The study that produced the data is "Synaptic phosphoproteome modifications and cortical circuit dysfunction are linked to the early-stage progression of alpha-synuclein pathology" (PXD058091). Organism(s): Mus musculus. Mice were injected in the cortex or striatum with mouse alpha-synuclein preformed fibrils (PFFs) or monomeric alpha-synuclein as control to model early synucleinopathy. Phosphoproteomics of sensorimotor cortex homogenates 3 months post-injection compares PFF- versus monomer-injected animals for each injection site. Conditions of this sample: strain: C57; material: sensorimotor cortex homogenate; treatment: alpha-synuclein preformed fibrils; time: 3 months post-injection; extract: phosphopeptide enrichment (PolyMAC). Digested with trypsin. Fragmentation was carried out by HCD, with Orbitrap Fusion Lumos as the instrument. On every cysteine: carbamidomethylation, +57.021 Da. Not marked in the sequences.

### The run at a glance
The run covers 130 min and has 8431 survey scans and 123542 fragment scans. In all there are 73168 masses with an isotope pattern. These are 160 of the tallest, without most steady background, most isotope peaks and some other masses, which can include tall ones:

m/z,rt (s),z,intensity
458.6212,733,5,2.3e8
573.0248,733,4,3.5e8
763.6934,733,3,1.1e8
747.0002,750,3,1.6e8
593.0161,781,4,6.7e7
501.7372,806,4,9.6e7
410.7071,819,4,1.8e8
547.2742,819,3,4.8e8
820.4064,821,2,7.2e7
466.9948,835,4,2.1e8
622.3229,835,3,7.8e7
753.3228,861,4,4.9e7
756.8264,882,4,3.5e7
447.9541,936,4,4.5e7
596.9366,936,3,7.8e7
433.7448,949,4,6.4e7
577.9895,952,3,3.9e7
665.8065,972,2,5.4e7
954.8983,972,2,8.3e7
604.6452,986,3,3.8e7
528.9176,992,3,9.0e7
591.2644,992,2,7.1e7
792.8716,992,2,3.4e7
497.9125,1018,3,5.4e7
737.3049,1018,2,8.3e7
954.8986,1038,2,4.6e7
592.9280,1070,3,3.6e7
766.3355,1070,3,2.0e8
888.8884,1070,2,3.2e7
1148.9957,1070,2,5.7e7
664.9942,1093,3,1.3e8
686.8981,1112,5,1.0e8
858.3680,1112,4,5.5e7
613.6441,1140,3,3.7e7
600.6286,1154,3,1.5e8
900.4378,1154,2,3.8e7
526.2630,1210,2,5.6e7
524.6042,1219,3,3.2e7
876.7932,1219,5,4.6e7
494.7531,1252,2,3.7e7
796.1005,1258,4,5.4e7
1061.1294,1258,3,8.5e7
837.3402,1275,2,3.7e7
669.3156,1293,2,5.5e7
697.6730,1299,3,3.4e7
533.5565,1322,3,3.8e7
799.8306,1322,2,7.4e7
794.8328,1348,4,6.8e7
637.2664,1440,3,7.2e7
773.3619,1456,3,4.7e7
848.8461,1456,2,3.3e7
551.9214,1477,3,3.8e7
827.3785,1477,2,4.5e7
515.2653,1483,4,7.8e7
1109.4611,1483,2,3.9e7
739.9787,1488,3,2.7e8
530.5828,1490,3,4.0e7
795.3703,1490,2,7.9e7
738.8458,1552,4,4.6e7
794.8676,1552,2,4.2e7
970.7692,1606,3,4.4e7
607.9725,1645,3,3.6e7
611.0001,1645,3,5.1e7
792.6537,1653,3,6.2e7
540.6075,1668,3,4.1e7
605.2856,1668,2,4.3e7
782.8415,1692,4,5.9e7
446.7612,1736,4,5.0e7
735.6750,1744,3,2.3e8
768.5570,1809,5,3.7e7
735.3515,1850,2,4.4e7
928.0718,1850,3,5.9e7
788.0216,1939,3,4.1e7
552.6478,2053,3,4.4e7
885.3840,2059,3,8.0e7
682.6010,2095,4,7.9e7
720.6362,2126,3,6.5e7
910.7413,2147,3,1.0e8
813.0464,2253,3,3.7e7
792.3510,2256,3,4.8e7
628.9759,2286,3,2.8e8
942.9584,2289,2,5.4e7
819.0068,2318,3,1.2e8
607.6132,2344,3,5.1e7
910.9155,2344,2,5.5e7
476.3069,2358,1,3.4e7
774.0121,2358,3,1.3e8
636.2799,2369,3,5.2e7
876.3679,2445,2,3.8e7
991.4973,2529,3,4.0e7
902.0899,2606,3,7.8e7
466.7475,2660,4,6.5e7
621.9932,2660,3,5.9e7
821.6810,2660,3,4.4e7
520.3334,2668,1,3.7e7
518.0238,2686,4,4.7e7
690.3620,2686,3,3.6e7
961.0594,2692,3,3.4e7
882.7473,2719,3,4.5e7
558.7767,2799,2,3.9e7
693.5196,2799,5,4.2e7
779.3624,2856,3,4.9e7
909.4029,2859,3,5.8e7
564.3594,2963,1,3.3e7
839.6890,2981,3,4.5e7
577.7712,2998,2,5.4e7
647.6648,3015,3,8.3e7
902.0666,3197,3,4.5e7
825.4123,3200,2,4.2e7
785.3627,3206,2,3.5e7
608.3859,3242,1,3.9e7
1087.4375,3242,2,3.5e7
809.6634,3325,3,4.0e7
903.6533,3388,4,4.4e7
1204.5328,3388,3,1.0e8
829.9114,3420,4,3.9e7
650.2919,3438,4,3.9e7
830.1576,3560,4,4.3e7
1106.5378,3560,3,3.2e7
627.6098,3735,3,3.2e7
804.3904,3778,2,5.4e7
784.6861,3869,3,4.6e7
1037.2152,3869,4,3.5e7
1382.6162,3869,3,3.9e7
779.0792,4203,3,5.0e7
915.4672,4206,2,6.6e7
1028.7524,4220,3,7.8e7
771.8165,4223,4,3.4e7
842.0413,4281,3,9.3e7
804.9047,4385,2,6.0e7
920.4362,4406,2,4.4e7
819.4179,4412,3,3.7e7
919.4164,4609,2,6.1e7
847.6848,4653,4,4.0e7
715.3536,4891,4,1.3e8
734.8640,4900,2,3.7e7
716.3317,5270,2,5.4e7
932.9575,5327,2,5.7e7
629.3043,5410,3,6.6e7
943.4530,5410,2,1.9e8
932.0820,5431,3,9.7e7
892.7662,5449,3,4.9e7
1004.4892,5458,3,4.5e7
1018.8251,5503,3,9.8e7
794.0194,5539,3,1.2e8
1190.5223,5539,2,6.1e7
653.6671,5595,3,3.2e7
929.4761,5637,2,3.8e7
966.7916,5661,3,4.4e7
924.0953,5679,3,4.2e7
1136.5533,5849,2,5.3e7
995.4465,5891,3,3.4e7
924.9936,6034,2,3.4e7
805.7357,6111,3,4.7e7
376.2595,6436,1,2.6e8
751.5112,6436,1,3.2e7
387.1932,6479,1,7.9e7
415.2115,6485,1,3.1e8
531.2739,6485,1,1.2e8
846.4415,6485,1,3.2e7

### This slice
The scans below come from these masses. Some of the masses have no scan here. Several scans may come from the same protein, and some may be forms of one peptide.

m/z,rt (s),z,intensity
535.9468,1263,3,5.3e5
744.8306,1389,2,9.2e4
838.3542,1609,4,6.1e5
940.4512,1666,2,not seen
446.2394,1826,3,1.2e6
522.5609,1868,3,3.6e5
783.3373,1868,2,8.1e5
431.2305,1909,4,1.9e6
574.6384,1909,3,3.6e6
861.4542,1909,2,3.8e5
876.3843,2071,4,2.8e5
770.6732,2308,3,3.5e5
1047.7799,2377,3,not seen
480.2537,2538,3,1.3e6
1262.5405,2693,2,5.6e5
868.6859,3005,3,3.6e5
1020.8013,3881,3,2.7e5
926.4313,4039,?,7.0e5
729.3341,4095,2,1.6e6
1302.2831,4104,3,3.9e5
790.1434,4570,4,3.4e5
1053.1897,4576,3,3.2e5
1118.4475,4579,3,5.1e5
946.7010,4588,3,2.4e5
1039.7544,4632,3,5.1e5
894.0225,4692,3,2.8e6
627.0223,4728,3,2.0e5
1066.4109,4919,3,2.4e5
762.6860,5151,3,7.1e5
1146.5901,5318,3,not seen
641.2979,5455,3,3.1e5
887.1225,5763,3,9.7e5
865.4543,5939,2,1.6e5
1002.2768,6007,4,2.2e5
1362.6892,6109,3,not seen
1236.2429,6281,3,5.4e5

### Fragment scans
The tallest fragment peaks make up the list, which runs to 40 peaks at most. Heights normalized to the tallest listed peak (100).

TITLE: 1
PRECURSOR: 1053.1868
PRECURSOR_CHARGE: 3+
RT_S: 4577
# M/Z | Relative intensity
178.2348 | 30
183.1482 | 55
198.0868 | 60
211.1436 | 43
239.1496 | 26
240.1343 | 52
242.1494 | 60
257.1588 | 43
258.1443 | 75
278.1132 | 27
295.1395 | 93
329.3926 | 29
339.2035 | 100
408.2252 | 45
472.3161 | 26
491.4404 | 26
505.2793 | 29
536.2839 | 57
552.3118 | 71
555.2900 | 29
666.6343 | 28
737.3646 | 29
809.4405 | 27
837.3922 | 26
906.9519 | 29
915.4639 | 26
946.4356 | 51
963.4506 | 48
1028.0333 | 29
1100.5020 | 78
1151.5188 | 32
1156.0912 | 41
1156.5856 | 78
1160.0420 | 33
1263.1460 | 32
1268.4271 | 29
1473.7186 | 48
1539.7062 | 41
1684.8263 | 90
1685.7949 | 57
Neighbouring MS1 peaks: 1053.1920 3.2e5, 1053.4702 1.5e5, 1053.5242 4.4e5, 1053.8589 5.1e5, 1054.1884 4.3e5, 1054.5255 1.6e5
Peak identities:
505.28: y4
963.45: y8
1100.50: y9 +H
906.95: y15++
1156.09: y20++
1473.72: b13
737.36: b13++
1684.83: b15 +PN
257.16: y2-H2O
258.14: y2-NH3
946.44: y8-NH3
198.09: b2-H3PO4
295.14: b3-H3PO4
408.23: b4-H3PO4
536.28: b5-H3PO4
183.15: int(PL-CO)
211.14: int(PL)
242.15: int(LQ)
552.31: int(PLQNV)
1156.59: y20++ M+1
Proposed peptide: S(+79.97)QPLQNVSAVLQKPNPLYHQNTDMVQK
ID confidence: very likely, 90%

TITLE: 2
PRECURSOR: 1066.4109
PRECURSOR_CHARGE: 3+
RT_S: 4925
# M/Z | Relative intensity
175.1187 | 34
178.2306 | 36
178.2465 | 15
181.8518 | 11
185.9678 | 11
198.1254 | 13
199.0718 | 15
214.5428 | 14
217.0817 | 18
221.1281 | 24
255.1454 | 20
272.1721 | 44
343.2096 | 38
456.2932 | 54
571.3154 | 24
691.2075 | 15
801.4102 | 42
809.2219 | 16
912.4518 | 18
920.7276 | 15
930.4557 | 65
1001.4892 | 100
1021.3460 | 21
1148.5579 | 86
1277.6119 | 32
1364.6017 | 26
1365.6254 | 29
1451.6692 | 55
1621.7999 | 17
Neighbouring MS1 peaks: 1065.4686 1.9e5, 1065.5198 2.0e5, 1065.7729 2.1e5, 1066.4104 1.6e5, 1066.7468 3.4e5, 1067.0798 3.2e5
Peak identities:
175.12: y1 +R
272.17: y2 +P
343.21: y3 +A
456.29: y4 +I
571.32: y5 +D
801.41: y7 +TE
930.46: y8 +E
1001.49: y9 +A
1148.56: y10 +F
1277.61: y11 +E
1451.67: y13 +SS
217.08: b2 +TD
255.15: y2-NH3
912.45: y8-H2O
199.07: b2-H2O
691.21: b6-H3PO4
Proposed peptide: TDS(+79.97)THS(+79.97)SNESEYTFSSEFAETEDIAPR
ID confidence: long shot, 20%
Competing matches: TDS(+79.97)T(+79.97)HSSNESEYTFSSEFAETEDIAPR, long shot, 10%; TDS(+79.97)THSSNES(+79.97)EYTFSSEFAETEDIAPR, long shot, 10%; TDST(+79.97)HS(+79.97)SNESEYTFSSEFAETEDIAPR, long shot, 10%

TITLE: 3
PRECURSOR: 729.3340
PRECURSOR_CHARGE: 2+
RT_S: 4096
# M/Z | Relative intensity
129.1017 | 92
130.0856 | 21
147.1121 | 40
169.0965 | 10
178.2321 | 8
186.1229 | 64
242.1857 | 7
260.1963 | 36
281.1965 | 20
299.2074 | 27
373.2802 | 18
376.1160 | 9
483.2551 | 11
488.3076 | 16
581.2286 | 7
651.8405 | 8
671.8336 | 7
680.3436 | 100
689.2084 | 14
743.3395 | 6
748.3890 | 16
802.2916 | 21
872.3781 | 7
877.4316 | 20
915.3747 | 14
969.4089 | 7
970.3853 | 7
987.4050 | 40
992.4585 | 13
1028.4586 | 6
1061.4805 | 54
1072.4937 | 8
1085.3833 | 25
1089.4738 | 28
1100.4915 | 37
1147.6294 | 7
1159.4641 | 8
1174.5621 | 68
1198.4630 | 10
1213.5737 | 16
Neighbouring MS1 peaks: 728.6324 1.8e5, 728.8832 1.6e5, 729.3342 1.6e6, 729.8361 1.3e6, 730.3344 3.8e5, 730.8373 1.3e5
Peak identities:
147.11: y1 +K
260.20: y2 +I
373.28: y3 +I
488.31: y4 +D
748.39: y6 +ME
877.43: y7 +E
992.46: y8 +D
1159.46: y9 +S(+79.97)
186.12: b2 +GK
299.21: b3 +I
581.23: b5 +S(+79.97)D
1085.38: b9
1198.46: b10 +I
129.10: y1-H2O
130.09: y1-NH3
242.19: y2-H2O
1061.48: y9-H3PO4
1174.56: y10-H3PO4
169.10: b2-NH3
281.20: b3-H2O
483.26: b5-H3PO4
743.34: b7-H3PO4
872.38: b8-H3PO4
987.41: b9-H3PO4
1100.49: b10-H3PO4
1213.57: b11-H3PO4
680.34: precursor-H3PO4++
376.12: int(DEM)
Proposed peptide: GKIS(+79.97)DEMEDIIK
ID confidence: near certain, 99%

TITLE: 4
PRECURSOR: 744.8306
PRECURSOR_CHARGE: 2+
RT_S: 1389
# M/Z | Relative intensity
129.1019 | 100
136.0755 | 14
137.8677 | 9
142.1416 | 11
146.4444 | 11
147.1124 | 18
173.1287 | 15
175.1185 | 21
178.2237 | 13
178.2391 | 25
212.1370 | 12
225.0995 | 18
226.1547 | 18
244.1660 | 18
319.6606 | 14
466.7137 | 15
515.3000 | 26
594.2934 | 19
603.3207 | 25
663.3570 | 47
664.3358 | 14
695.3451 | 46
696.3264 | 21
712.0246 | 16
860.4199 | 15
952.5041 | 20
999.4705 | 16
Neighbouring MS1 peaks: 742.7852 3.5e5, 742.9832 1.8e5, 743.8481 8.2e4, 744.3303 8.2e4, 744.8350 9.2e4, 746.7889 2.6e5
Peak identities: -
Proposed peptide: unidentified

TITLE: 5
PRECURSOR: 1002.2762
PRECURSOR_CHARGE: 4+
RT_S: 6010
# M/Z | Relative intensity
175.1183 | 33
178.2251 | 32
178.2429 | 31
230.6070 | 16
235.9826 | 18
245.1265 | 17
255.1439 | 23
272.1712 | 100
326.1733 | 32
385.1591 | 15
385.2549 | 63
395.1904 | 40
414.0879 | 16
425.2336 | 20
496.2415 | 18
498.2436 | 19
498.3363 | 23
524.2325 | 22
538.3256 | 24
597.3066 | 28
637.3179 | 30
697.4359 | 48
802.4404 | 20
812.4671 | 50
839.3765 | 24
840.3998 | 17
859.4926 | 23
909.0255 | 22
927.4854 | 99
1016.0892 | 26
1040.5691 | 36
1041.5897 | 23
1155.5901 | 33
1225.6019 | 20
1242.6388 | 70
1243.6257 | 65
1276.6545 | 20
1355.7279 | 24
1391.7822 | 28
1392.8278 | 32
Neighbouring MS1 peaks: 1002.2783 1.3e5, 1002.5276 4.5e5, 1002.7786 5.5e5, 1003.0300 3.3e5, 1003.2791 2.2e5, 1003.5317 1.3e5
Peak identities:
175.12: y1 +R
272.17: y2 +P
385.25: y3 +L
498.34: y4 +I
697.44: y6 +AQ
812.47: y7 +D
927.49: y8 +D
1040.57: y9 +I
1155.59: y10 +D
1242.64: y11 +S
1355.73: y12 +L
1391.78: b13
802.44: b15++ +PD
255.14: y2-NH3
1225.60: y11-NH3
245.13: int(PF)
538.33: int(PDIVL)
Proposed peptide: SAPVLIHTSKPFLPDIVLT(+79.97)PLSDELSDIDDAQILPR
ID confidence: likely, 70%
Competing matches: SAPVLIHTSKPFLPDIVLTPLS(+79.97)DELSDIDDAQILPR, long shot, 15%

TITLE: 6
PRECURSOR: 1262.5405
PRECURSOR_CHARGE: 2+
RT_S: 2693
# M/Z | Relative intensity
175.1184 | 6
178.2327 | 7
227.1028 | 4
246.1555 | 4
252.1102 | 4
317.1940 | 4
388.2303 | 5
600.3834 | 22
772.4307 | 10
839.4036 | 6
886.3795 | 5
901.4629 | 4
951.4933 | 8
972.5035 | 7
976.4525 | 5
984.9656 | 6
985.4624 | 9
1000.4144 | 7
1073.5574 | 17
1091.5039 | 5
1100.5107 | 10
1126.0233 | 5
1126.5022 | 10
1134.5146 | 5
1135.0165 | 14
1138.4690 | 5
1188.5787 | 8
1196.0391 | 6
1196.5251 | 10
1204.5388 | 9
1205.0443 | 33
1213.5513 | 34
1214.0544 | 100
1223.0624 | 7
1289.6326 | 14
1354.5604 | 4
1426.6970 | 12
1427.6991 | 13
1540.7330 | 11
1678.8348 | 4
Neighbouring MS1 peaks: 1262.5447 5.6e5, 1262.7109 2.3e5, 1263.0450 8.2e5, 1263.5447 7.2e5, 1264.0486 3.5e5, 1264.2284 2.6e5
Peak identities:
175.12: y1 +R
246.16: y2 +A
317.19: y3 +A
388.23: y4 +A
600.38: y6 +VL
772.43: y8 +GD
901.46: y9 +E
972.50: y10 +A
1073.56: y11 +T
1188.58: y12 +D
1289.63: y13 +T
1426.70: y14 +H
1540.73: y15 +N
839.40: y16++ +H
984.97: y19++ +SGF
976.45: y19-NH3++
1091.50: y21-NH3++
1134.51: y22-H3PO4++
886.38: b9-H3PO4
1000.41: b10-H3PO4
1126.50: b23-H3PO4++
1213.55: precursor-H3PO4++
252.11: int(HN)
985.46: y19++ M+1
1135.02: y22-H3PO4++ M+1
1427.70: y14 M+1
Proposed peptide: SAS(+79.97)TESGFHNHTDTAEGDVLAAAR
ID confidence: toss-up, 50%
Competing matches: SAST(+79.97)ESGFHNHTDTAEGDVLAAAR, long shot, 35%; S(+79.97)ASTESGFHNHTDTAEGDVLAAAR, long shot, 10%; SASTES(+79.97)GFHNHTDTAEGDVLAAAR, long shot, 5%

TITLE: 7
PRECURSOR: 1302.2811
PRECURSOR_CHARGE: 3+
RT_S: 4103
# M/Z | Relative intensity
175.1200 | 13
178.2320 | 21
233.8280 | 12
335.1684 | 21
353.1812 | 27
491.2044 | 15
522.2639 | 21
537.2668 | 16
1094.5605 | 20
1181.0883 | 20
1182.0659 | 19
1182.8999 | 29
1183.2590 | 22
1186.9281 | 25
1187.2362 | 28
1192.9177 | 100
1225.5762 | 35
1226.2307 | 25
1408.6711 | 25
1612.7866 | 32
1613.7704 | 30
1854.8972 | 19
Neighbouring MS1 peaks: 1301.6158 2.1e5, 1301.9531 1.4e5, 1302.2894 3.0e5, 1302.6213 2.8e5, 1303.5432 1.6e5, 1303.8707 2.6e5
Peak identities: -
Proposed peptide: no confident match

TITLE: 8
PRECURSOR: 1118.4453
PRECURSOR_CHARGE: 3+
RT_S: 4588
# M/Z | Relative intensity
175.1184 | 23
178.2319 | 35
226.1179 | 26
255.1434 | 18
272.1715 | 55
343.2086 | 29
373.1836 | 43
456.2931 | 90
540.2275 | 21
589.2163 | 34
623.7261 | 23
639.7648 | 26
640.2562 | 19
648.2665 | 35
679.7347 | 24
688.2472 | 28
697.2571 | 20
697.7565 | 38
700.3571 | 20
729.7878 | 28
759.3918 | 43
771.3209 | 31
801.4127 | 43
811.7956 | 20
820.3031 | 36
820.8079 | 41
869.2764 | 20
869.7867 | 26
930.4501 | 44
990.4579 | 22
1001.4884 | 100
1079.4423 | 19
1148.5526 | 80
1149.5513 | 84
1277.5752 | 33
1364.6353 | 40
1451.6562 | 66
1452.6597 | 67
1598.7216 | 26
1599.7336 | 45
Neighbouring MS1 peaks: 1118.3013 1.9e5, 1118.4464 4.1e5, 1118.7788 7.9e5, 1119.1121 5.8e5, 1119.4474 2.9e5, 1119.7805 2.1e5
Peak identities:
175.12: y1 +R
272.17: y2 +P
343.21: y3 +A
456.29: y4 +I
700.36: y6 +ED
801.41: y7 +T
930.45: y8 +E
1001.49: y9 +A
1148.55: y10 +F
1364.64: y12 +SE
1451.66: y13 +S
1598.72: y14 +F
373.18: b3 +RTD
255.14: y2-NH3
589.22: b10-H3PO4++
697.26: b12-H3PO4++
869.28: b14-H2O++
869.79: b14-NH3++
1149.55: y10 M+1
1452.66: y13 M+1
1599.73: y14 M+1
Proposed peptide: RTDSTHS(+79.97)S(+79.97)NESEYTFSSEFAETEDIAPR
ID confidence: long shot, 25%
Competing matches: RTDS(+79.97)THS(+79.97)SNESEYTFSSEFAETEDIAPR, long shot, 15%; RTDS(+79.97)THSS(+79.97)NESEYTFSSEFAETEDIAPR, long shot, 15%; RTDS(+79.97)T(+79.97)HSSNESEYTFSSEFAETEDIAPR, long shot, 10%

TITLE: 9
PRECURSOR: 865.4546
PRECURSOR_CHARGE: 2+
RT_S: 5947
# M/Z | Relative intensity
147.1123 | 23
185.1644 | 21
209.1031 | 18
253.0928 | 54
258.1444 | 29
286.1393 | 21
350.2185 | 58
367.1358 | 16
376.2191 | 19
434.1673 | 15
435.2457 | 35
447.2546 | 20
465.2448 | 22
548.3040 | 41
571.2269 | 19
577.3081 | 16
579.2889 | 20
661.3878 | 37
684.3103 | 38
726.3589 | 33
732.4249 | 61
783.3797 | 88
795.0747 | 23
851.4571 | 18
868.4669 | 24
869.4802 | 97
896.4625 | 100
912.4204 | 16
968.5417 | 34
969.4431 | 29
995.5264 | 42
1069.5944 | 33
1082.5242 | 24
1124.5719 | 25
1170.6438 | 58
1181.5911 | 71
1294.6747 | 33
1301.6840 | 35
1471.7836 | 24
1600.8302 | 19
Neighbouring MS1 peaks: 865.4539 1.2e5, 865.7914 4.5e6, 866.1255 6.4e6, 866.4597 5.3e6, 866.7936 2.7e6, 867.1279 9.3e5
Peak identities:
147.11: y1 +K
896.46: b8
258.14: y2-NH3
868.47: a8
Proposed peptide: HLGKDFTPAAQAAFQK
ID confidence: toss-up, 60%
Likely co-fragmented peptide: VIHDNFGIVEGLMTTVHAITATQK, charge 3, m/z 865.79; its peaks: b3 350.22, y3 376.22, y4 447.25, b4 465.24, y5 548.30, b5 579.29, y6 661.39, b6 726.36, y7 732.42, b7 783.38, y8 869.48, b9 995.53, y10 1069.59, b10 1124.57, y11 1170.64, b11 1181.59, b12 1294.67, y12 1301.68, y15 1600.83

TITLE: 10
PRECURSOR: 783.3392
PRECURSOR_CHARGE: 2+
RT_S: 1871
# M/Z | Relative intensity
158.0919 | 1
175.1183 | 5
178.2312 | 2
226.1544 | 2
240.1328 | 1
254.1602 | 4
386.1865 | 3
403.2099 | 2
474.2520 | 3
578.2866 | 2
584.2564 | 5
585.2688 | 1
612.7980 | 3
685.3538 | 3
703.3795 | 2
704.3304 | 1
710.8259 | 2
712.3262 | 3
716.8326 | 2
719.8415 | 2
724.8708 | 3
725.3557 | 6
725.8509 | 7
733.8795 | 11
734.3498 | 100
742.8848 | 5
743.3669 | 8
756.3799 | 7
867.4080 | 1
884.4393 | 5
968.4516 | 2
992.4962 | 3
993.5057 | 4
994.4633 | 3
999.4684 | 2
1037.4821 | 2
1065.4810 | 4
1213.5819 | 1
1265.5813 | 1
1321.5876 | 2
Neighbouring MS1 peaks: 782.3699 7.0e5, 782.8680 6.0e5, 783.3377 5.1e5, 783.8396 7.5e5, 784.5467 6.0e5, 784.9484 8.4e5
Peak identities:
175.12: y1 +R
403.21: y3 +PM
474.25: y4 +A
756.38: y7 +PGQ
884.44: y8 +Q
999.47: y9 +D
578.29: y10++ +R
158.09: y1-NH3
386.19: y3-NH3
867.41: y8-NH3
612.80: y11-H3PO4++
584.26: b5-H3PO4
1065.48: b10-H3PO4
734.35: precursor-H3PO4++
Proposed peptide: GWS(+79.97)RDQPGQAPMR
ID confidence: near certain, 99%

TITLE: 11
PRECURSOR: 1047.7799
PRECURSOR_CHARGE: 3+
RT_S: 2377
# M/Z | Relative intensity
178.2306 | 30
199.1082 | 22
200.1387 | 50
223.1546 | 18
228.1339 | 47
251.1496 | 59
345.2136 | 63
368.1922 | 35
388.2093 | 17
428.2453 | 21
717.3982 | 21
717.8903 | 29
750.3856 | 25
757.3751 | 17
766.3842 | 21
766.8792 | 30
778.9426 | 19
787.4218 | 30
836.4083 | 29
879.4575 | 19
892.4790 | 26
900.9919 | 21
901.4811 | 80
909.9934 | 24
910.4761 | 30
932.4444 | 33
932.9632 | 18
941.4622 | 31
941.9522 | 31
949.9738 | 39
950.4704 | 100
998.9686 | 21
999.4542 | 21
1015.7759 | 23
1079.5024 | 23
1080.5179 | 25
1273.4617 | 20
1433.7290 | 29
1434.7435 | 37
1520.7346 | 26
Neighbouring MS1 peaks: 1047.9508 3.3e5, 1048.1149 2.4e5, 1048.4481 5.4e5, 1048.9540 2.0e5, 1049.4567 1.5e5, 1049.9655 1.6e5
Peak identities:
750.39: y6
950.47: y8 +AE
1079.50: y9 +E
1433.73: y12 +PEK
1520.73: y13 +S
251.15: b2 +LH
388.21: b3 +H
932.44: y8-H2O
1273.46: b10-NH3
223.15: a2
1434.74: y12 M+1
Proposed peptide: LHHYDERS(+79.97)DGESDSPEKEAEFAPYPR
ID confidence: long shot, 30%
Competing matches: LHHY(+79.97)DERSDGESDSPEKEAEFAPYPR, long shot, 25%; LHHYDERSDGES(+79.97)DSPEKEAEFAPYPR, long shot, 25%; LHHYDERSDGESDS(+79.97)PEKEAEFAPYPR, long shot, 5%

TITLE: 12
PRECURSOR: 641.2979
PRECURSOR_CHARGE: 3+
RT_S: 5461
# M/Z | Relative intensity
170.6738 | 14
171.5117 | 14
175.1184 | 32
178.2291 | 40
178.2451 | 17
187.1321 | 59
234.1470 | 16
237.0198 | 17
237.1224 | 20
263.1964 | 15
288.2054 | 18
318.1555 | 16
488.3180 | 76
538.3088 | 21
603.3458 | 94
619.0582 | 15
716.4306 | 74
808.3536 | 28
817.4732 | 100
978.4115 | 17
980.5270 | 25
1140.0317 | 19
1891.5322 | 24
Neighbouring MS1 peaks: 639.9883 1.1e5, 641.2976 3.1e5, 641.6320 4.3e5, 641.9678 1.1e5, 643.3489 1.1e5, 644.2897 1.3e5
Peak identities:
175.12: y1 +R
288.21: y2 +L
488.32: y4 +SI
603.35: y5 +D
716.43: y6 +L
817.47: y7 +T
980.53: y8 +Y
Proposed peptide: TS(+79.97)SIADEGTYTLDSILR
ID confidence: long shot, 35%
Competing matches: TSS(+79.97)IADEGTYTLDSILR, long shot, 30%; T(+79.97)SSIADEGTYTLDSILR, long shot, 20%

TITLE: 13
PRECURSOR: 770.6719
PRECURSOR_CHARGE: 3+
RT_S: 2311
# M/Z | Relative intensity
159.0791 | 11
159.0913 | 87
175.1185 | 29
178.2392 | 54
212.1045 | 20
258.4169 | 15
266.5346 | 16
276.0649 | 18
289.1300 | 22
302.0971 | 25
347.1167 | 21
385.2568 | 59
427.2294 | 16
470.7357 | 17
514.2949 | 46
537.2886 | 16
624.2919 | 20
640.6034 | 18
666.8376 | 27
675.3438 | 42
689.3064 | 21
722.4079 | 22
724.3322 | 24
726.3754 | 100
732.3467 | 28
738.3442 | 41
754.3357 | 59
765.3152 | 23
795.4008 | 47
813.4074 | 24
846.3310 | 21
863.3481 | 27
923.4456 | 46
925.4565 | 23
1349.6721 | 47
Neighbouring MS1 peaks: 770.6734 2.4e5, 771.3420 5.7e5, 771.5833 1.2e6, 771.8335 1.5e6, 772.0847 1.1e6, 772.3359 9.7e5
Peak identities:
175.12: y1 +R
385.26: y3 +PL
514.29: y4 +E
726.38: y6 +PD
724.33: y12++
347.12: b2 +WC
863.35: b6
795.40: y7-H3PO4
923.45: y8-H3PO4
1349.67: y12-H3PO4
675.34: y12-H3PO4++
846.33: b6-NH3
212.10: int(PN)
276.06: int(CD)
289.13: int(CK)
427.23: int(PNSK)
159.09: imm W
Proposed peptide: WCDCKLPNSKQS(+79.97)PDEPLR
ID confidence: likely, 80%
Competing matches: WCDCKLPNS(+79.97)KQSPDEPLR, long shot, 10%

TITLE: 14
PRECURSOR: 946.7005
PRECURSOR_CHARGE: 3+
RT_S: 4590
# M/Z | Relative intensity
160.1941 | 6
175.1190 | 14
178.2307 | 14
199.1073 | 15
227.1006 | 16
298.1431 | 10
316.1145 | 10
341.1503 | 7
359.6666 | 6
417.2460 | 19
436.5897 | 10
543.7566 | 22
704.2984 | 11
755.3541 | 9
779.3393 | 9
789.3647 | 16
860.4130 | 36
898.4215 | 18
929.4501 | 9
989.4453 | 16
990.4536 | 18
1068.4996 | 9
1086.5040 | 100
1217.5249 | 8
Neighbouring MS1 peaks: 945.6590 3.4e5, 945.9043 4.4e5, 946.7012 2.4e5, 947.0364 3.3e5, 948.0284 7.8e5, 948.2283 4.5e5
Peak identities:
175.12: y1 +R
417.25: y3 +LE
789.36: y6 +EQD
860.41: y7 +A
989.45: y8 +E
1086.50: y9 +P
543.76: y9++
1217.52: y10 +M
1068.50: y9-H2O
199.11: int(PE-CO)
227.10: int(PE)
316.11: int(AED)
990.45: y8 M+1
Proposed peptide: (-17.03)-QSMS(+79.97)SQS(+79.97)LDKAAEDMPEAEQDLER
ID confidence: long shot, 15%
Competing matches: (-17.03)-QSMSS(+79.97)QS(+79.97)LDKAAEDMPEAEQDLER, long shot, 15%; (-17.03)-QS(+79.97)MSSQS(+79.97)LDKAAEDMPEAEQDLER, long shot, 15%; (-17.03)-QSMS(+79.97)S(+79.97)QSLDKAAEDMPEAEQDLER, long shot, 15%

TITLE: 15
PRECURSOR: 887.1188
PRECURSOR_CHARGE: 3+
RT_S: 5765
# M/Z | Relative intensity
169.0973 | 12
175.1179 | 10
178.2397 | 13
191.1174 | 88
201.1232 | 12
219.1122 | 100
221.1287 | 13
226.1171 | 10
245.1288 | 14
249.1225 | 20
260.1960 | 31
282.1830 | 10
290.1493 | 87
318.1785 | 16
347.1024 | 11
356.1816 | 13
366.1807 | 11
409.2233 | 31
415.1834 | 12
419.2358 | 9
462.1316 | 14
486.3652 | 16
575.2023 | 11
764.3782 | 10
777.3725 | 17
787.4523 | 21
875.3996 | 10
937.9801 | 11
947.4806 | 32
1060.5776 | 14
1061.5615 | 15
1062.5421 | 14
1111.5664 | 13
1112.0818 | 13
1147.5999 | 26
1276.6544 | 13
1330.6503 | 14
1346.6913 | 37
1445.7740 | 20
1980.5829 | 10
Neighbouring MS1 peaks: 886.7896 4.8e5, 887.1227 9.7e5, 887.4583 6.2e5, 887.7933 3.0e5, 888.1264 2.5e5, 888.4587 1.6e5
Peak identities:
260.20: y2 +IK
486.37: y4 +LI
787.45: y7 +GED
947.48: y8 +C
1060.58: y9 +L
1147.60: y10 +S
1346.69: y12 +AQ
1445.77: y13 +V
937.98: y17++
1111.57: y20++ +VTF
219.11: b2 +AF
290.15: b3 +A
191.12: a2
201.12: int(VT)
221.13: int(TF-CO)
249.12: int(TF)
318.18: int(AFV)
347.10: int(CGE)
366.18: int(FAF)
415.18: int(GEDL)
Proposed peptide: AFAFVTFADDKVAQSLCGEDLIIK as its M+1 isotope
ID confidence: very likely, 90%

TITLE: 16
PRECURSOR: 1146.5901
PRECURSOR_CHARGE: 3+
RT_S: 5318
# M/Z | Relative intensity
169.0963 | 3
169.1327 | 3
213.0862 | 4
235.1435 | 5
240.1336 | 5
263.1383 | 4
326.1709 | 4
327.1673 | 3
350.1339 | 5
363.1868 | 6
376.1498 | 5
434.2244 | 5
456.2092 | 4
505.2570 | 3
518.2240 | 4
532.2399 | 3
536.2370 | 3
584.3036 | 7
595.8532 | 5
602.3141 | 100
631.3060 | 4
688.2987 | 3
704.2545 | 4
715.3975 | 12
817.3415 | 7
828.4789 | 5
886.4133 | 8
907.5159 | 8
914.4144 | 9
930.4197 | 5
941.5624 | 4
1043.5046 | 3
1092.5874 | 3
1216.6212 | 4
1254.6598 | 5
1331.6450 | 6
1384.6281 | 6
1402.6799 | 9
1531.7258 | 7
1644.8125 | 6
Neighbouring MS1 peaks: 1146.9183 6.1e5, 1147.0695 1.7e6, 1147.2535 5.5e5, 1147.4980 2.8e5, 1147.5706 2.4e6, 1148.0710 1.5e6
Peak identities:
595.85: y10++
907.52: y16++
Proposed peptide: KIGELEVGQM(+15.99)ENIS(+79.97)PGQIIDEPIRPVNIPR
ID confidence: toss-up, 60%
Likely co-fragmented peptide: VYEGSILEADCDILIPAASEK, charge 2, m/z 1147.07; its peaks: b2 263.14, y3 363.19, y4 434.22, b5 536.24, y6 602.31, y7 715.40, y8 828.48, y9 941.56, y11 1216.62, y12 1331.65, y13 1402.68, y14 1531.73, y15 1644.81

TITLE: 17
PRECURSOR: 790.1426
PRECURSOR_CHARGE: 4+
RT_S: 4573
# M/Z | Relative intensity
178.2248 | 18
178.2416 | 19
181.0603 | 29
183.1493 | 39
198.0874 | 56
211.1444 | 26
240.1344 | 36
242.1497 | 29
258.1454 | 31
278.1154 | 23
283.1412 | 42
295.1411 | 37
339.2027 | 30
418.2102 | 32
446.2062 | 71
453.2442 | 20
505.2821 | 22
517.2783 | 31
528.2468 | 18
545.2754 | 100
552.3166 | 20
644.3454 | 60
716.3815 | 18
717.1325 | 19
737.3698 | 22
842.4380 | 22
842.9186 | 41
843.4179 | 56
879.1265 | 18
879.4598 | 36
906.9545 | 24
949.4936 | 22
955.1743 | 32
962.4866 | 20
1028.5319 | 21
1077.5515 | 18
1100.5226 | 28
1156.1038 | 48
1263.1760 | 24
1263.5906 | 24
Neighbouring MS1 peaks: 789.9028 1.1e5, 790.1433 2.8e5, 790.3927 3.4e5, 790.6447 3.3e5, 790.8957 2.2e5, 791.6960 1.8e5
The same neutral mass as scan 1, at another charge and at about the same time. Shared peaks include scan 1's b13++, y4, y9, y15++ and y20++.
Peak identities:
505.28: y4
418.21: y7++ +NTD
1100.52: y9 +HQ
1263.59: y10 +Y
906.95: y15++
1156.10: y20++
716.38: y25++++
737.37: b13++
842.92: b15++ +PN
258.15: y2-NH3
962.49: y16-NH3++
198.09: b2-H3PO4
295.14: b3-H3PO4
339.20: int(QPL)
453.24: int(PLQN)
552.32: int(PLQNV)
843.42: b15++ M+1
Proposed peptide: S(+79.97)QPLQNVSAVLQKPNPLYHQNTDMVQK
ID confidence: very likely, 90%

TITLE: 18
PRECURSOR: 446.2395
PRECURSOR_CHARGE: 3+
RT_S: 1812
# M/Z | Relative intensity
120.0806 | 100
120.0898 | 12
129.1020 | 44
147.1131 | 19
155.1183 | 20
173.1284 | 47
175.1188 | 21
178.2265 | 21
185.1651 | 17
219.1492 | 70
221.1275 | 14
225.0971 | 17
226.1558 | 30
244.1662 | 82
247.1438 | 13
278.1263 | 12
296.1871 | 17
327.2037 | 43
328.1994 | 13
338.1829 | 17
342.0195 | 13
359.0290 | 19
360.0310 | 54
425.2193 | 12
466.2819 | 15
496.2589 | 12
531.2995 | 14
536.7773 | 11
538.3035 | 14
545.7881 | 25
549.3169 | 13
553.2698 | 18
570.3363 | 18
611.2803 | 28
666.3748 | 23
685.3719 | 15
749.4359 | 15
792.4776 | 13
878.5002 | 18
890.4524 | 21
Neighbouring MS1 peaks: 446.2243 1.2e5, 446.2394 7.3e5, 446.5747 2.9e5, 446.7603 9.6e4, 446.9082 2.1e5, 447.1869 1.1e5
Peak identities:
147.11: y1 +K
244.17: y2 +P
553.27: y4 +KT(+79.97)
890.45: y7 +SHI
545.79: y9++ +TV
247.14: b2 +VF
129.10: y1-H2O
226.16: y2-H2O
327.20: y3-H3PO4
792.48: y7-H3PO4
536.78: y9-H2O++
570.34: y10-H3PO4++
219.15: a2
225.10: int(SH)
338.18: int(SHI)
466.28: int(SHIK)
120.08: imm F
Proposed peptide: VFTVSHIKT(+79.97)PK
ID confidence: near certain, 98%

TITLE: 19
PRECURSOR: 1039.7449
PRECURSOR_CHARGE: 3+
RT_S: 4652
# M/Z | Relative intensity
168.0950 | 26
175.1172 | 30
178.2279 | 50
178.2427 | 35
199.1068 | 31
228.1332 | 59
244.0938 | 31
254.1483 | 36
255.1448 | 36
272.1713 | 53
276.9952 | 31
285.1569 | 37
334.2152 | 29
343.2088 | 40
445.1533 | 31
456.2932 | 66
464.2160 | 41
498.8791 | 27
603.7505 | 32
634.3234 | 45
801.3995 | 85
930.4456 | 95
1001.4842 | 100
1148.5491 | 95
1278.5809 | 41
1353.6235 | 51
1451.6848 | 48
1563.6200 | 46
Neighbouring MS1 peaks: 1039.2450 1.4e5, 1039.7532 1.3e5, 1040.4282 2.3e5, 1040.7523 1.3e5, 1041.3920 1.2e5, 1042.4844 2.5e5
Peak identities:
175.12: y1 +R
272.17: y2 +P
343.21: y3 +A
456.29: y4 +I
801.40: y7 +TED
930.45: y8 +E
1001.48: y9 +A
1148.55: y10 +F
1451.68: y13 +SSE
255.14: y2-NH3
244.09: int(NE)
Proposed peptide: TDSTHS(+79.97)SNESEYTFSSEFAETEDIAPR
ID confidence: long shot, 15%
Competing matches: TDS(+79.97)THSSNESEYTFSSEFAETEDIAPR, long shot, 15%; TDSTHSS(+79.97)NESEYTFSSEFAETEDIAPR, long shot, 10%; TDSTHSSNES(+79.97)EYTFSSEFAETEDIAPR, long shot, 10%

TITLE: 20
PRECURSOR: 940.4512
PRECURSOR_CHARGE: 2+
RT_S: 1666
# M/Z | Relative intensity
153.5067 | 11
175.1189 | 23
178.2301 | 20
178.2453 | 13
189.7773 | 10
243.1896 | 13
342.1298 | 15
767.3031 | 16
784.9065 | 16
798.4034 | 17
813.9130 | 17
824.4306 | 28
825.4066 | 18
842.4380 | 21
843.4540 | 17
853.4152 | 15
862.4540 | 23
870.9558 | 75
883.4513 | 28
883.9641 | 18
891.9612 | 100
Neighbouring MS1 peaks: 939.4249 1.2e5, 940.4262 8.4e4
Peak identities: -
Proposed peptide: no confident match

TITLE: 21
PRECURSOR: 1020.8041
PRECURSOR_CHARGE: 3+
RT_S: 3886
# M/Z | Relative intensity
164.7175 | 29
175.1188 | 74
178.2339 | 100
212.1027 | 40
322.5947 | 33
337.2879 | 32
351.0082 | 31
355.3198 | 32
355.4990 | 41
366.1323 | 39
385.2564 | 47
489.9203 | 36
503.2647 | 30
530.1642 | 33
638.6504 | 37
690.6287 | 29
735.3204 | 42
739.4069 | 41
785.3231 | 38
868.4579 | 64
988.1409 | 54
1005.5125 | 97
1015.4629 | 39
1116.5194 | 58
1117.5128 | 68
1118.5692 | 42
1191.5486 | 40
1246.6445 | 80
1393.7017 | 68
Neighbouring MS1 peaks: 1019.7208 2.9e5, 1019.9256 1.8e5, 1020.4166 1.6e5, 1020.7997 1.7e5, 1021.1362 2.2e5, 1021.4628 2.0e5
Peak identities:
175.12: y1 +R
385.26: y3 +LP
739.41: y6 +EQP
868.46: y7 +E
1005.51: y8 +H
503.26: y8++
1246.64: y11 +GAL
1393.70: y12 +F
735.32: b13-H3PO4++
530.16: int(FS(+79.97)QS)
Proposed peptide: VRHFS(+79.97)QSEDTGNEVFGALHEEQPLPR as its M+1 isotope
ID confidence: toss-up, 40%
Competing matches: VRHFSQS(+79.97)EDTGNEVFGALHEEQPLPR as its M+1 isotope, long shot, 35%; VRHFSQSEDT(+79.97)GNEVFGALHEEQPLPR as its M+1 isotope, long shot, 15%

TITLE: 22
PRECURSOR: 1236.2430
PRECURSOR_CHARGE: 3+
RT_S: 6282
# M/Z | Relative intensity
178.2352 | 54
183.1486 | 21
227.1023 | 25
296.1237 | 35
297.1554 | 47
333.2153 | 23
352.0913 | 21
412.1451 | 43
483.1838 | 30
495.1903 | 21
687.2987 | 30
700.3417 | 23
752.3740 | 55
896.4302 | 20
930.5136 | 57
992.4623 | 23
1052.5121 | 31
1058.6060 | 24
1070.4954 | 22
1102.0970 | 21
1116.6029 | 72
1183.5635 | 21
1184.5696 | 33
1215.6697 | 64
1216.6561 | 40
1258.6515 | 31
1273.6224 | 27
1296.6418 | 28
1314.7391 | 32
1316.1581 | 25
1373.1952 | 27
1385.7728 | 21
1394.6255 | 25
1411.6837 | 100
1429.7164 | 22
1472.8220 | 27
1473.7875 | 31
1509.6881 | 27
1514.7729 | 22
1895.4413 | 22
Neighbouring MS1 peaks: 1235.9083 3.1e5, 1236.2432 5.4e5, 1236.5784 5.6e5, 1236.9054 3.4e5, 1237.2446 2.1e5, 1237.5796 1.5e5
Peak identities:
930.51: y8
1116.60: y10 +SV
1215.67: y11 +V
1314.74: y12 +V
1385.77: y13 +A
1472.82: y14 +S
1394.63: b13
687.30: b7-H3PO4
1070.50: b11-H3PO4
1183.56: b12-H3PO4
1296.64: b13-H3PO4
1411.68: b14-H3PO4
352.09: int(PSS(+79.97))
1184.57: b12-H3PO4 M+1
Proposed peptide: T(+79.97)GSESSRPNTALLDPSS(+79.97)PEFSAVVSVGDWLQAIK as its M+1 isotope
ID confidence: long shot, 30%
Competing matches: TGSES(+79.97)SRPNTALLDPSS(+79.97)PEFSAVVSVGDWLQAIK as its M+1 isotope, long shot, 15%; TGS(+79.97)ESSRPNTALLDPSS(+79.97)PEFSAVVSVGDWLQAIK as its M+1 isotope, long shot, 15%; TGSESS(+79.97)RPNTALLDPSS(+79.97)PEFSAVVSVGDWLQAIK as its M+1 isotope, long shot, 10%

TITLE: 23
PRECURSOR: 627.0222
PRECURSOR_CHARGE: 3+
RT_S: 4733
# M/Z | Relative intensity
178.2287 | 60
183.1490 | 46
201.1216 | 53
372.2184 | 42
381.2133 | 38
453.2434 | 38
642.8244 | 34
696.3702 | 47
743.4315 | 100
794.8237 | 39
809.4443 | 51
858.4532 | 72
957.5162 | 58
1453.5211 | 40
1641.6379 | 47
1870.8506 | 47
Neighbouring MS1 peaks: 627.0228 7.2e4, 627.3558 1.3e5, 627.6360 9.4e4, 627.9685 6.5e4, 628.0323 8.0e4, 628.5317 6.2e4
Peak identities:
743.43: y7
372.22: y7++
858.45: y8 +D
957.52: y9 +V
696.37: b6
809.44: b7 +L
201.12: a2
453.24: int(PQNL)
Proposed peptide: DIKPQNLLVDPDTAVLK
ID confidence: very likely, 90%

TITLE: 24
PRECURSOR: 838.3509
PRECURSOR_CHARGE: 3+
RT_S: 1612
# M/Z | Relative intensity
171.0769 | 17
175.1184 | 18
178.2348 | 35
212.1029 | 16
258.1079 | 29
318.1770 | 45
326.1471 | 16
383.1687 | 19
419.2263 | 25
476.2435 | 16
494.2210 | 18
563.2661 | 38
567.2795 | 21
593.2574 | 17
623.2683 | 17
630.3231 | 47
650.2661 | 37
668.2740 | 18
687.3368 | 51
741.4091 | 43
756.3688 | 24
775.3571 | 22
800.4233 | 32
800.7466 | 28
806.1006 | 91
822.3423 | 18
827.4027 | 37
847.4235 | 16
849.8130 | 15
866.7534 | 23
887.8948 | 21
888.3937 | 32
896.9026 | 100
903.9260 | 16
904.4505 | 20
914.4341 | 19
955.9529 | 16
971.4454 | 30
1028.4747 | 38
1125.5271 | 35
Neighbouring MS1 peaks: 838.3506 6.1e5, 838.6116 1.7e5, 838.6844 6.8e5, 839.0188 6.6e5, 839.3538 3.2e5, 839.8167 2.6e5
Peak identities:
318.18: y4
419.23: y5 +T
476.24: y6 +G
630.32: y8 +PG
687.34: y9 +G
494.22: b5
623.27: b6 +E
756.37: y10-H3PO4
827.40: y11-H3PO4
914.43: y12-H3PO4
971.45: y13-H3PO4
1028.47: y14-H3PO4
1125.53: y15-H3PO4
563.27: y15-H3PO4++
896.90: y26-H3PO4++
171.08: b2-H2O
258.11: b3-H2O
212.10: int(PGG)
326.15: int(PGGGG)
383.17: int(PGGGGG)
Proposed peptide: TSSFAEPGGGGGGGGGGPGGSAS(+79.97)GPGGTGGGK
ID confidence: very likely, 90%

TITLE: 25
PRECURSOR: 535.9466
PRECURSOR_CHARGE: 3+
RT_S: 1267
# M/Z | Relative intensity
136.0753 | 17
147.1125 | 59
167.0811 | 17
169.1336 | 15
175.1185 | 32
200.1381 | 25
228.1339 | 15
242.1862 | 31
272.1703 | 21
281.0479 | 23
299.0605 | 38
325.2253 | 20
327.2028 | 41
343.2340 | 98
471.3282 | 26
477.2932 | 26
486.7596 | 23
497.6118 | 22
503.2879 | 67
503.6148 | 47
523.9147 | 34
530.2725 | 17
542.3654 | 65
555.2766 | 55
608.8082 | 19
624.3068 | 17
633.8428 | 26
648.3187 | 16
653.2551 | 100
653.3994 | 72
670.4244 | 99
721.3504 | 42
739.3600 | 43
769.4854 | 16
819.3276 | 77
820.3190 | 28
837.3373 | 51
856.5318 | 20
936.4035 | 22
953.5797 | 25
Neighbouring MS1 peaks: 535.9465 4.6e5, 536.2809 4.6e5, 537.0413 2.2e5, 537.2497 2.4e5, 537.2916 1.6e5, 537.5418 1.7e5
Peak identities:
147.11: y1 +K
343.23: y3 +PV
471.33: y4 +K
542.37: y5 +A
670.42: y6 +Q
769.49: y7 +V
856.53: y8 +S
953.58: y9 +P
477.29: y9++
739.36: y13++
242.19: b2 +KL
653.26: b5 +S(+79.97)DE
837.34: b7 +PS
936.40: b8 +V
325.23: y3-H2O
653.40: y6-NH3
327.20: y6-NH3++
633.84: y12-H3PO4++
555.28: b5-H3PO4
819.33: b7-H2O
820.32: b7-NH3
721.35: b13-H2O++
503.29: precursor-H3PO4+++
530.27: precursor-NH3+++
200.14: int(AK)
228.13: int(VQ)
Proposed peptide: KLS(+79.97)DEPSVQAKPVK
ID confidence: near certain, 99%

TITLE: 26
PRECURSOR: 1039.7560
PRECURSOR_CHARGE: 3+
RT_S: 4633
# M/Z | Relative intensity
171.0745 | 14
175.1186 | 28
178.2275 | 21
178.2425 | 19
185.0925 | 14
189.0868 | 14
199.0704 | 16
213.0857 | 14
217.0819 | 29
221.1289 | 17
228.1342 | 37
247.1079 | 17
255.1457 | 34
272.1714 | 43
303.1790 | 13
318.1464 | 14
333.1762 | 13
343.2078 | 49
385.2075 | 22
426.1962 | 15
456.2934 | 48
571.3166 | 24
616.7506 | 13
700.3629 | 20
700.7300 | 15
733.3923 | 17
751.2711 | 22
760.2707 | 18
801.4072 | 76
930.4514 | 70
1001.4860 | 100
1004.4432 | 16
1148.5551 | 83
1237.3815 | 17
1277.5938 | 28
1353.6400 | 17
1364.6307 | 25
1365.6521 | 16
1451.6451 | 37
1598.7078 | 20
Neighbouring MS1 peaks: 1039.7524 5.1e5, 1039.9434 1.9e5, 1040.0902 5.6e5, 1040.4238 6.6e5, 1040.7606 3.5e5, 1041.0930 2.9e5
Peak identities:
175.12: y1 +R
272.17: y2 +P
343.21: y3 +A
456.29: y4 +I
571.32: y5 +D
700.36: y6 +E
801.41: y7 +T
930.45: y8 +E
1001.49: y9 +A
1148.56: y10 +F
1277.59: y11 +E
1364.63: y12 +S
1451.65: y13 +S
217.08: b2 +TD
760.27: b13++
255.15: y2-NH3
199.07: b2-H2O
700.73: b12-H2O++
189.09: a2
Proposed peptide: TDSTHS(+79.97)SNESEYTFSSEFAETEDIAPR
ID confidence: long shot, 25%
Competing matches: TDSTHSS(+79.97)NESEYTFSSEFAETEDIAPR, long shot, 25%; TDS(+79.97)THSSNESEYTFSSEFAETEDIAPR, long shot, 20%; TDST(+79.97)HSSNESEYTFSSEFAETEDIAPR, long shot, 10%

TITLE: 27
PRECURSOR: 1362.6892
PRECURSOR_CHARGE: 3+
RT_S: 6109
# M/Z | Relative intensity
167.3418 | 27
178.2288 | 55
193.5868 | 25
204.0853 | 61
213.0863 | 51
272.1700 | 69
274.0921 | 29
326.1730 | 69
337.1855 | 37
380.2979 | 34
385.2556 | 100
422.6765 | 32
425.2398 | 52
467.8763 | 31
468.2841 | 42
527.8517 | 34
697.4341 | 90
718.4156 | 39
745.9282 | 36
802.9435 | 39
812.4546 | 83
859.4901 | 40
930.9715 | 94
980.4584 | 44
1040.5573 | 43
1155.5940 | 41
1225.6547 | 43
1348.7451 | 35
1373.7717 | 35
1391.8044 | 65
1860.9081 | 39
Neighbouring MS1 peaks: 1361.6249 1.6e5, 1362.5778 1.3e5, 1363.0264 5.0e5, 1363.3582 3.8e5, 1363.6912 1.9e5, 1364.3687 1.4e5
Peak identities:
272.17: y2 +PR
385.26: y3 +L
697.43: y6 +AQI
812.45: y7 +D
1040.56: y9 +ID
1155.59: y10 +D
468.28: b5
718.42: b7 +IH
1391.80: b13
980.46: y17-NH3++
337.19: b4-H2O
1373.77: b13-H2O
213.09: int(PD)
425.24: int(PDIV)
Proposed peptide: SAPVLIHTSKPFLPDIVLT(+79.97)PLSDELS(+79.97)DIDDAQILPR
ID confidence: long shot, 35%
Competing matches: SAPVLIHTSKPFLPDIVLT(+79.97)PLS(+79.97)DELSDIDDAQILPR, long shot, 30%; SAPVLIHTSKPFLPDIVLTPLS(+79.97)DELS(+79.97)DIDDAQILPR, long shot, 15%

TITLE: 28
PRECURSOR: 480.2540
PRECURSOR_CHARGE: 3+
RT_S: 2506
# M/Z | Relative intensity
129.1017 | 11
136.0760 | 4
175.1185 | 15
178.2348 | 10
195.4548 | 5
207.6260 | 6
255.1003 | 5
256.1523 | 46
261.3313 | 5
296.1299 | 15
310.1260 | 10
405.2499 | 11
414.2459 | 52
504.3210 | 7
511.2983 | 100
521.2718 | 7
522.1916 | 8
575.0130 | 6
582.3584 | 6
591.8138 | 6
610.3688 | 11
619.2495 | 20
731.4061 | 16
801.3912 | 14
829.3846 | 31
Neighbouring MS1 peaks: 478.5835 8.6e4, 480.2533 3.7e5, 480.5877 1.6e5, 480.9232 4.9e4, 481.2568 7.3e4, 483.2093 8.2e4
Peak identities:
175.12: y1 +R
414.25: y4 +PAA
207.63: y4++
511.30: y5 +P
256.15: y5++
610.37: y6 +V
522.19: b4
619.25: b5 +P
310.13: b5++
829.38: b7 +PL
521.27: b5-H3PO4
731.41: b7-H3PO4
801.39: a7
405.25: int(PPPL)
504.32: int(PPPLV)
Proposed peptide: KDT(+79.97)PPPLVPPAAR
ID confidence: near certain, 99%

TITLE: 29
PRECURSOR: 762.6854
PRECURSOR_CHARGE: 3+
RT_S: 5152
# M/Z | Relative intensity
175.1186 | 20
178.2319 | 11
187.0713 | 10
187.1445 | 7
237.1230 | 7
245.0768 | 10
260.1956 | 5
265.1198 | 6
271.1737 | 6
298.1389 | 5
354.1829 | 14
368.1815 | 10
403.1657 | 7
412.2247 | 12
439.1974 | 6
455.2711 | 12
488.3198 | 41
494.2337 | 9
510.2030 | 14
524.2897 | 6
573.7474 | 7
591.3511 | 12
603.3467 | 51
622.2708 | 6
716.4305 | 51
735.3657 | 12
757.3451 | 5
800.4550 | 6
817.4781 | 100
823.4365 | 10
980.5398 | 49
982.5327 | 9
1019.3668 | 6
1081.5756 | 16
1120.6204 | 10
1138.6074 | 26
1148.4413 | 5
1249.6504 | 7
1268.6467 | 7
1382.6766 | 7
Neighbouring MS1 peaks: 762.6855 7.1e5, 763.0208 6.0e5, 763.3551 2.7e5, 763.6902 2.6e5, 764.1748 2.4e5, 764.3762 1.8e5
Peak identities:
175.12: y1 +R
488.32: y4 +SIL
603.35: y5 +D
716.43: y6 +L
817.48: y7 +T
980.54: y8 +Y
1081.58: y9 +T
1138.61: y10 +G
1382.68: y12 +DE
510.20: b8++
1148.44: b9 +E
271.17: y2-NH3
800.46: y7-NH3
1249.65: y11-H2O
455.27: b4-H3PO4
622.27: b5-H3PO4
735.37: b6-H3PO4
368.18: b6-H3PO4++
187.07: int(AD)
237.12: int(TY-CO)
245.08: int(DE)
265.12: int(TY)
Proposed peptide: KRTS(+79.97)S(+79.97)IADEGTYTLDSILR
ID confidence: likely, 70%
Competing matches: KRT(+79.97)SS(+79.97)IADEGTYTLDSILR, long shot, 25%

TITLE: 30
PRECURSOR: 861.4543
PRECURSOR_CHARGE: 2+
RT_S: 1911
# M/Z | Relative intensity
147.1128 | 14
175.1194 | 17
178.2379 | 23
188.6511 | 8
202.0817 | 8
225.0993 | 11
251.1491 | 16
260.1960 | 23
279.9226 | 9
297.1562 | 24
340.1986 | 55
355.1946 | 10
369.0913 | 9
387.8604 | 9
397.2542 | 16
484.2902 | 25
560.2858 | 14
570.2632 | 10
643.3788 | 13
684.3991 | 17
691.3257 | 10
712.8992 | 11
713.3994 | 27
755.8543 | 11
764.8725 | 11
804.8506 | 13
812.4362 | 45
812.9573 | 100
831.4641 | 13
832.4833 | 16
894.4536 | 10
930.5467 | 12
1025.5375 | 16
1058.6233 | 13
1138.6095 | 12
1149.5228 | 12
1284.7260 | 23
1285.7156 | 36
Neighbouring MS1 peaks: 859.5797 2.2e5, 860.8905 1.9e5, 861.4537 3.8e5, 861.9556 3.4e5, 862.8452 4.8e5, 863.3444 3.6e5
Peak identities:
147.11: y1 +K
260.20: y2 +I
397.25: y3 +H
484.29: y4 +S
684.40: y6 +TV
831.46: y7 +F
930.55: y8 +V
1058.62: y9 +K
1284.73: y11 +PE
712.90: y13-H3PO4++
340.20: b4-H3PO4
355.19: int(PEK)
Proposed peptide: AKGT(+79.97)PEKVFTVSHIK
ID confidence: near certain, 99%

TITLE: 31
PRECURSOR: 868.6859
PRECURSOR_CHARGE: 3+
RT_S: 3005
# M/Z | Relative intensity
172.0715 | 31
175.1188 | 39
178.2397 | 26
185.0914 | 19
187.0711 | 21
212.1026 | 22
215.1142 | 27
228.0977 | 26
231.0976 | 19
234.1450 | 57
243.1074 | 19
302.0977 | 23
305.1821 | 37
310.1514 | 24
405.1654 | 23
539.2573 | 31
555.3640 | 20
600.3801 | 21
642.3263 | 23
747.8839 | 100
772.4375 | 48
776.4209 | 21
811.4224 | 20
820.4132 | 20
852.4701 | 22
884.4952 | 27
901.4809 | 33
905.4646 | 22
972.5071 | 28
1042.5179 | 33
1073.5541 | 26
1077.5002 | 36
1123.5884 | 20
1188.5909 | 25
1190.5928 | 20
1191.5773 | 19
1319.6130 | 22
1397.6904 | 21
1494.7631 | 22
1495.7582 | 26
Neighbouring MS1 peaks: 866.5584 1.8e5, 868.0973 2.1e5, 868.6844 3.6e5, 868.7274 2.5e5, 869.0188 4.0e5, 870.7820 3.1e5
Peak identities:
175.12: y1 +R
600.38: y6
772.44: y8 +GD
901.48: y9 +E
972.51: y10 +A
1073.55: y11 +T
1188.59: y12 +D
228.10: b3-H3PO4
302.10: int(EGD)
Proposed peptide: S(+79.97)ASTES(+79.97)GFHNHTDTAEGDVLAAAR
ID confidence: long shot, 25%
Competing matches: SAS(+79.97)TES(+79.97)GFHNHTDTAEGDVLAAAR, long shot, 15%; S(+79.97)AST(+79.97)ESGFHNHTDTAEGDVLAAAR, long shot, 10%; S(+79.97)ASTESGFHNHT(+79.97)DTAEGDVLAAAR, long shot, 10%

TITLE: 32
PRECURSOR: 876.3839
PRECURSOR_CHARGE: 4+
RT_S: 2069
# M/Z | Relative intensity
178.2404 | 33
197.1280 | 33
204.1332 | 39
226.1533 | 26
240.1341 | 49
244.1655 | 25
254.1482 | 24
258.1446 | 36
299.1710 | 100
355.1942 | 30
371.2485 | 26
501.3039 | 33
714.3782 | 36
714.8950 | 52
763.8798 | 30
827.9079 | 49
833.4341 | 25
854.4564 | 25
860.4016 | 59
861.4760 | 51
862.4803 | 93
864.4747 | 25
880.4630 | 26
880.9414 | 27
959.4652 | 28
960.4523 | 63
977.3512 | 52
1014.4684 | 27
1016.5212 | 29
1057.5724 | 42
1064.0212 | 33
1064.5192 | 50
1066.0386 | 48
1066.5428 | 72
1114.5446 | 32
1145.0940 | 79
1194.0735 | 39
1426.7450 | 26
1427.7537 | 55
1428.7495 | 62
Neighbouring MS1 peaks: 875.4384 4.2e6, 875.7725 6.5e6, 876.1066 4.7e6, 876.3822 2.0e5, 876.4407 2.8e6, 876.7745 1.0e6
Peak identities: -
Proposed peptide: unknown

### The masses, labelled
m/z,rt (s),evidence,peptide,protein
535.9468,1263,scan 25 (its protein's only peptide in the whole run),KLS(+79.97)DEPSVQAKPVK,Rwdd2a (rests on one peptide)
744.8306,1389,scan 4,unassigned,-
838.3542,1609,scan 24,TSSFAEPGGGGGGGGGGPGGSAS(+79.97)GPGGTGGGK,Gsk3a
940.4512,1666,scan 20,unassigned,-
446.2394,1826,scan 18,VFTVSHIKT(+79.97)PK,Sv2b
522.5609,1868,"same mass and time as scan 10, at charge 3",GWS(+79.97)RDQPGQAPMR,Ralgapa1
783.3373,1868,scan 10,GWS(+79.97)RDQPGQAPMR,Ralgapa1
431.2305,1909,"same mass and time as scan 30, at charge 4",AKGT(+79.97)PEKVFTVSHIK,Sv2b
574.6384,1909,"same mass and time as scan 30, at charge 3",AKGT(+79.97)PEKVFTVSHIK,Sv2b
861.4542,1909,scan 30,AKGT(+79.97)PEKVFTVSHIK,Sv2b
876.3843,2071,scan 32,unassigned,-
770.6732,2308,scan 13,WCDCKLPNSKQS(+79.97)PDEPLR (site uncertain),Tardbp
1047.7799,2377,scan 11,LHHYDERS(+79.97)DGESDSPEKEAEFAPYPR (site uncertain),Apba1
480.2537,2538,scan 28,KDT(+79.97)PPPLVPPAAR,Wdr77
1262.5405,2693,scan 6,SAS(+79.97)TESGFHNHTDTAEGDVLAAAR (site uncertain),Apba1
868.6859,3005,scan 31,S(+79.97)ASTES(+79.97)GFHNHTDTAEGDVLAAAR (only a guess),"Apba1, if the peptide is right"
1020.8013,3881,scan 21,VRHFS(+79.97)QSEDTGNEVFGALHEEQPLPR as its M+1 isotope (site uncertain),Ralgapa1
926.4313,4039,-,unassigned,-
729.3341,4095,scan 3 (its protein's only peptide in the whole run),GKIS(+79.97)DEMEDIIK,Ggct (rests on one peptide)
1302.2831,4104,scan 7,unassigned,-
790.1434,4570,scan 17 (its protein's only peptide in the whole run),S(+79.97)QPLQNVSAVLQKPNPLYHQNTDMVQK,Clint1 (rests on one peptide)
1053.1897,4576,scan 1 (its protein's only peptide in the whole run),S(+79.97)QPLQNVSAVLQKPNPLYHQNTDMVQK,Clint1 (rests on one peptide)
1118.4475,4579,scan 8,RTDSTHS(+79.97)S(+79.97)NESEYTFSSEFAETEDIAPR (only a guess),"Myo5a, if the peptide is right"
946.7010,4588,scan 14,(-17.03)-QSMS(+79.97)SQS(+79.97)LDKAAEDMPEAEQDLER (only a guess),"Apba1, if the peptide is right"
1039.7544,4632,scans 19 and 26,TDSTHS(+79.97)SNESEYTFSSEFAETEDIAPR (site uncertain),Myo5a
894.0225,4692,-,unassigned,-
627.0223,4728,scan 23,DIKPQNLLVDPDTAVLK,Gsk3a
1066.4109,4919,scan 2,TDS(+79.97)THS(+79.97)SNESEYTFSSEFAETEDIAPR (only a guess),"Myo5a, if the peptide is right"
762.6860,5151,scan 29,KRTS(+79.97)S(+79.97)IADEGTYTLDSILR (site uncertain),Myo5a
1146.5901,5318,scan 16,KIGELEVGQM(+15.99)ENIS(+79.97)PGQIIDEPIRPVNIPR (uncertain),"Myo5a, if the peptide is right"
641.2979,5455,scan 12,TS(+79.97)SIADEGTYTLDSILR (site uncertain),Myo5a
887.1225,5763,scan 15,AFAFVTFADDKVAQSLCGEDLIIK as its M+1 isotope,Tardbp
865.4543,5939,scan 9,HLGKDFTPAAQAAFQK (uncertain),"Hbb-b1 (or a close relative), if the peptide is right"
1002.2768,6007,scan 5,SAPVLIHTSKPFLPDIVLT(+79.97)PLSDELSDIDDAQILPR (site uncertain),Ralgapa1
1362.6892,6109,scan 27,SAPVLIHTSKPFLPDIVLT(+79.97)PLSDELS(+79.97)DIDDAQILPR (only a guess),"Ralgapa1, if the peptide is right"
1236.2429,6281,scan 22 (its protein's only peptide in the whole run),T(+79.97)GSESSRPNTALLDPSS(+79.97)PEFSAVVSVGDWLQAIK as its M+1 isotope (only a guess),"Epha4, if the peptide is right (rests on one peptide)"

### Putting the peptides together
- Scans 5, 10 and 21: 3 peptides of Garnl1 protein (Ralgapa1, B7ZNA3). These scans cover residues 718-730, 776-811 and 815-840 of its 2082 residues. Scan 27 may belong here too.
- Scans 6 and 11: 2 peptides of Amyloid-beta A4 precursor protein-binding family A member 1 (Apba1, B2RUJ5). These scans cover residues 82-105 and 239-264 of its 842 residues. Scans 14 and 31 may belong here too.
- Scans 12, 26 and 29: 3 peptides of Unconventional myosin-Va (Myo5a, Q99104). These scans cover residues 1113-1139 and 1646-1664 of its 1853 residues. Scans 2, 8, 16 and 19 may belong here too.
- Scans 13 and 15: 2 peptides of TAR DNA-binding protein 43 (Tardbp, Q921F2). These scans cover residues 172-189 and 228-251 of its 414 residues.
- Scans 18 and 30: 2 peptides of Synaptic vesicle glycoprotein 2B (Sv2b, Q8BG39). These scans cover residues 327-344 of its 683 residues.
- Scans 23 and 24: 2 peptides of Glycogen synthase kinase-3 alpha (Gsk3a, Q2NL51). These scans cover residues 19-50 and 244-260 of its 490 residues.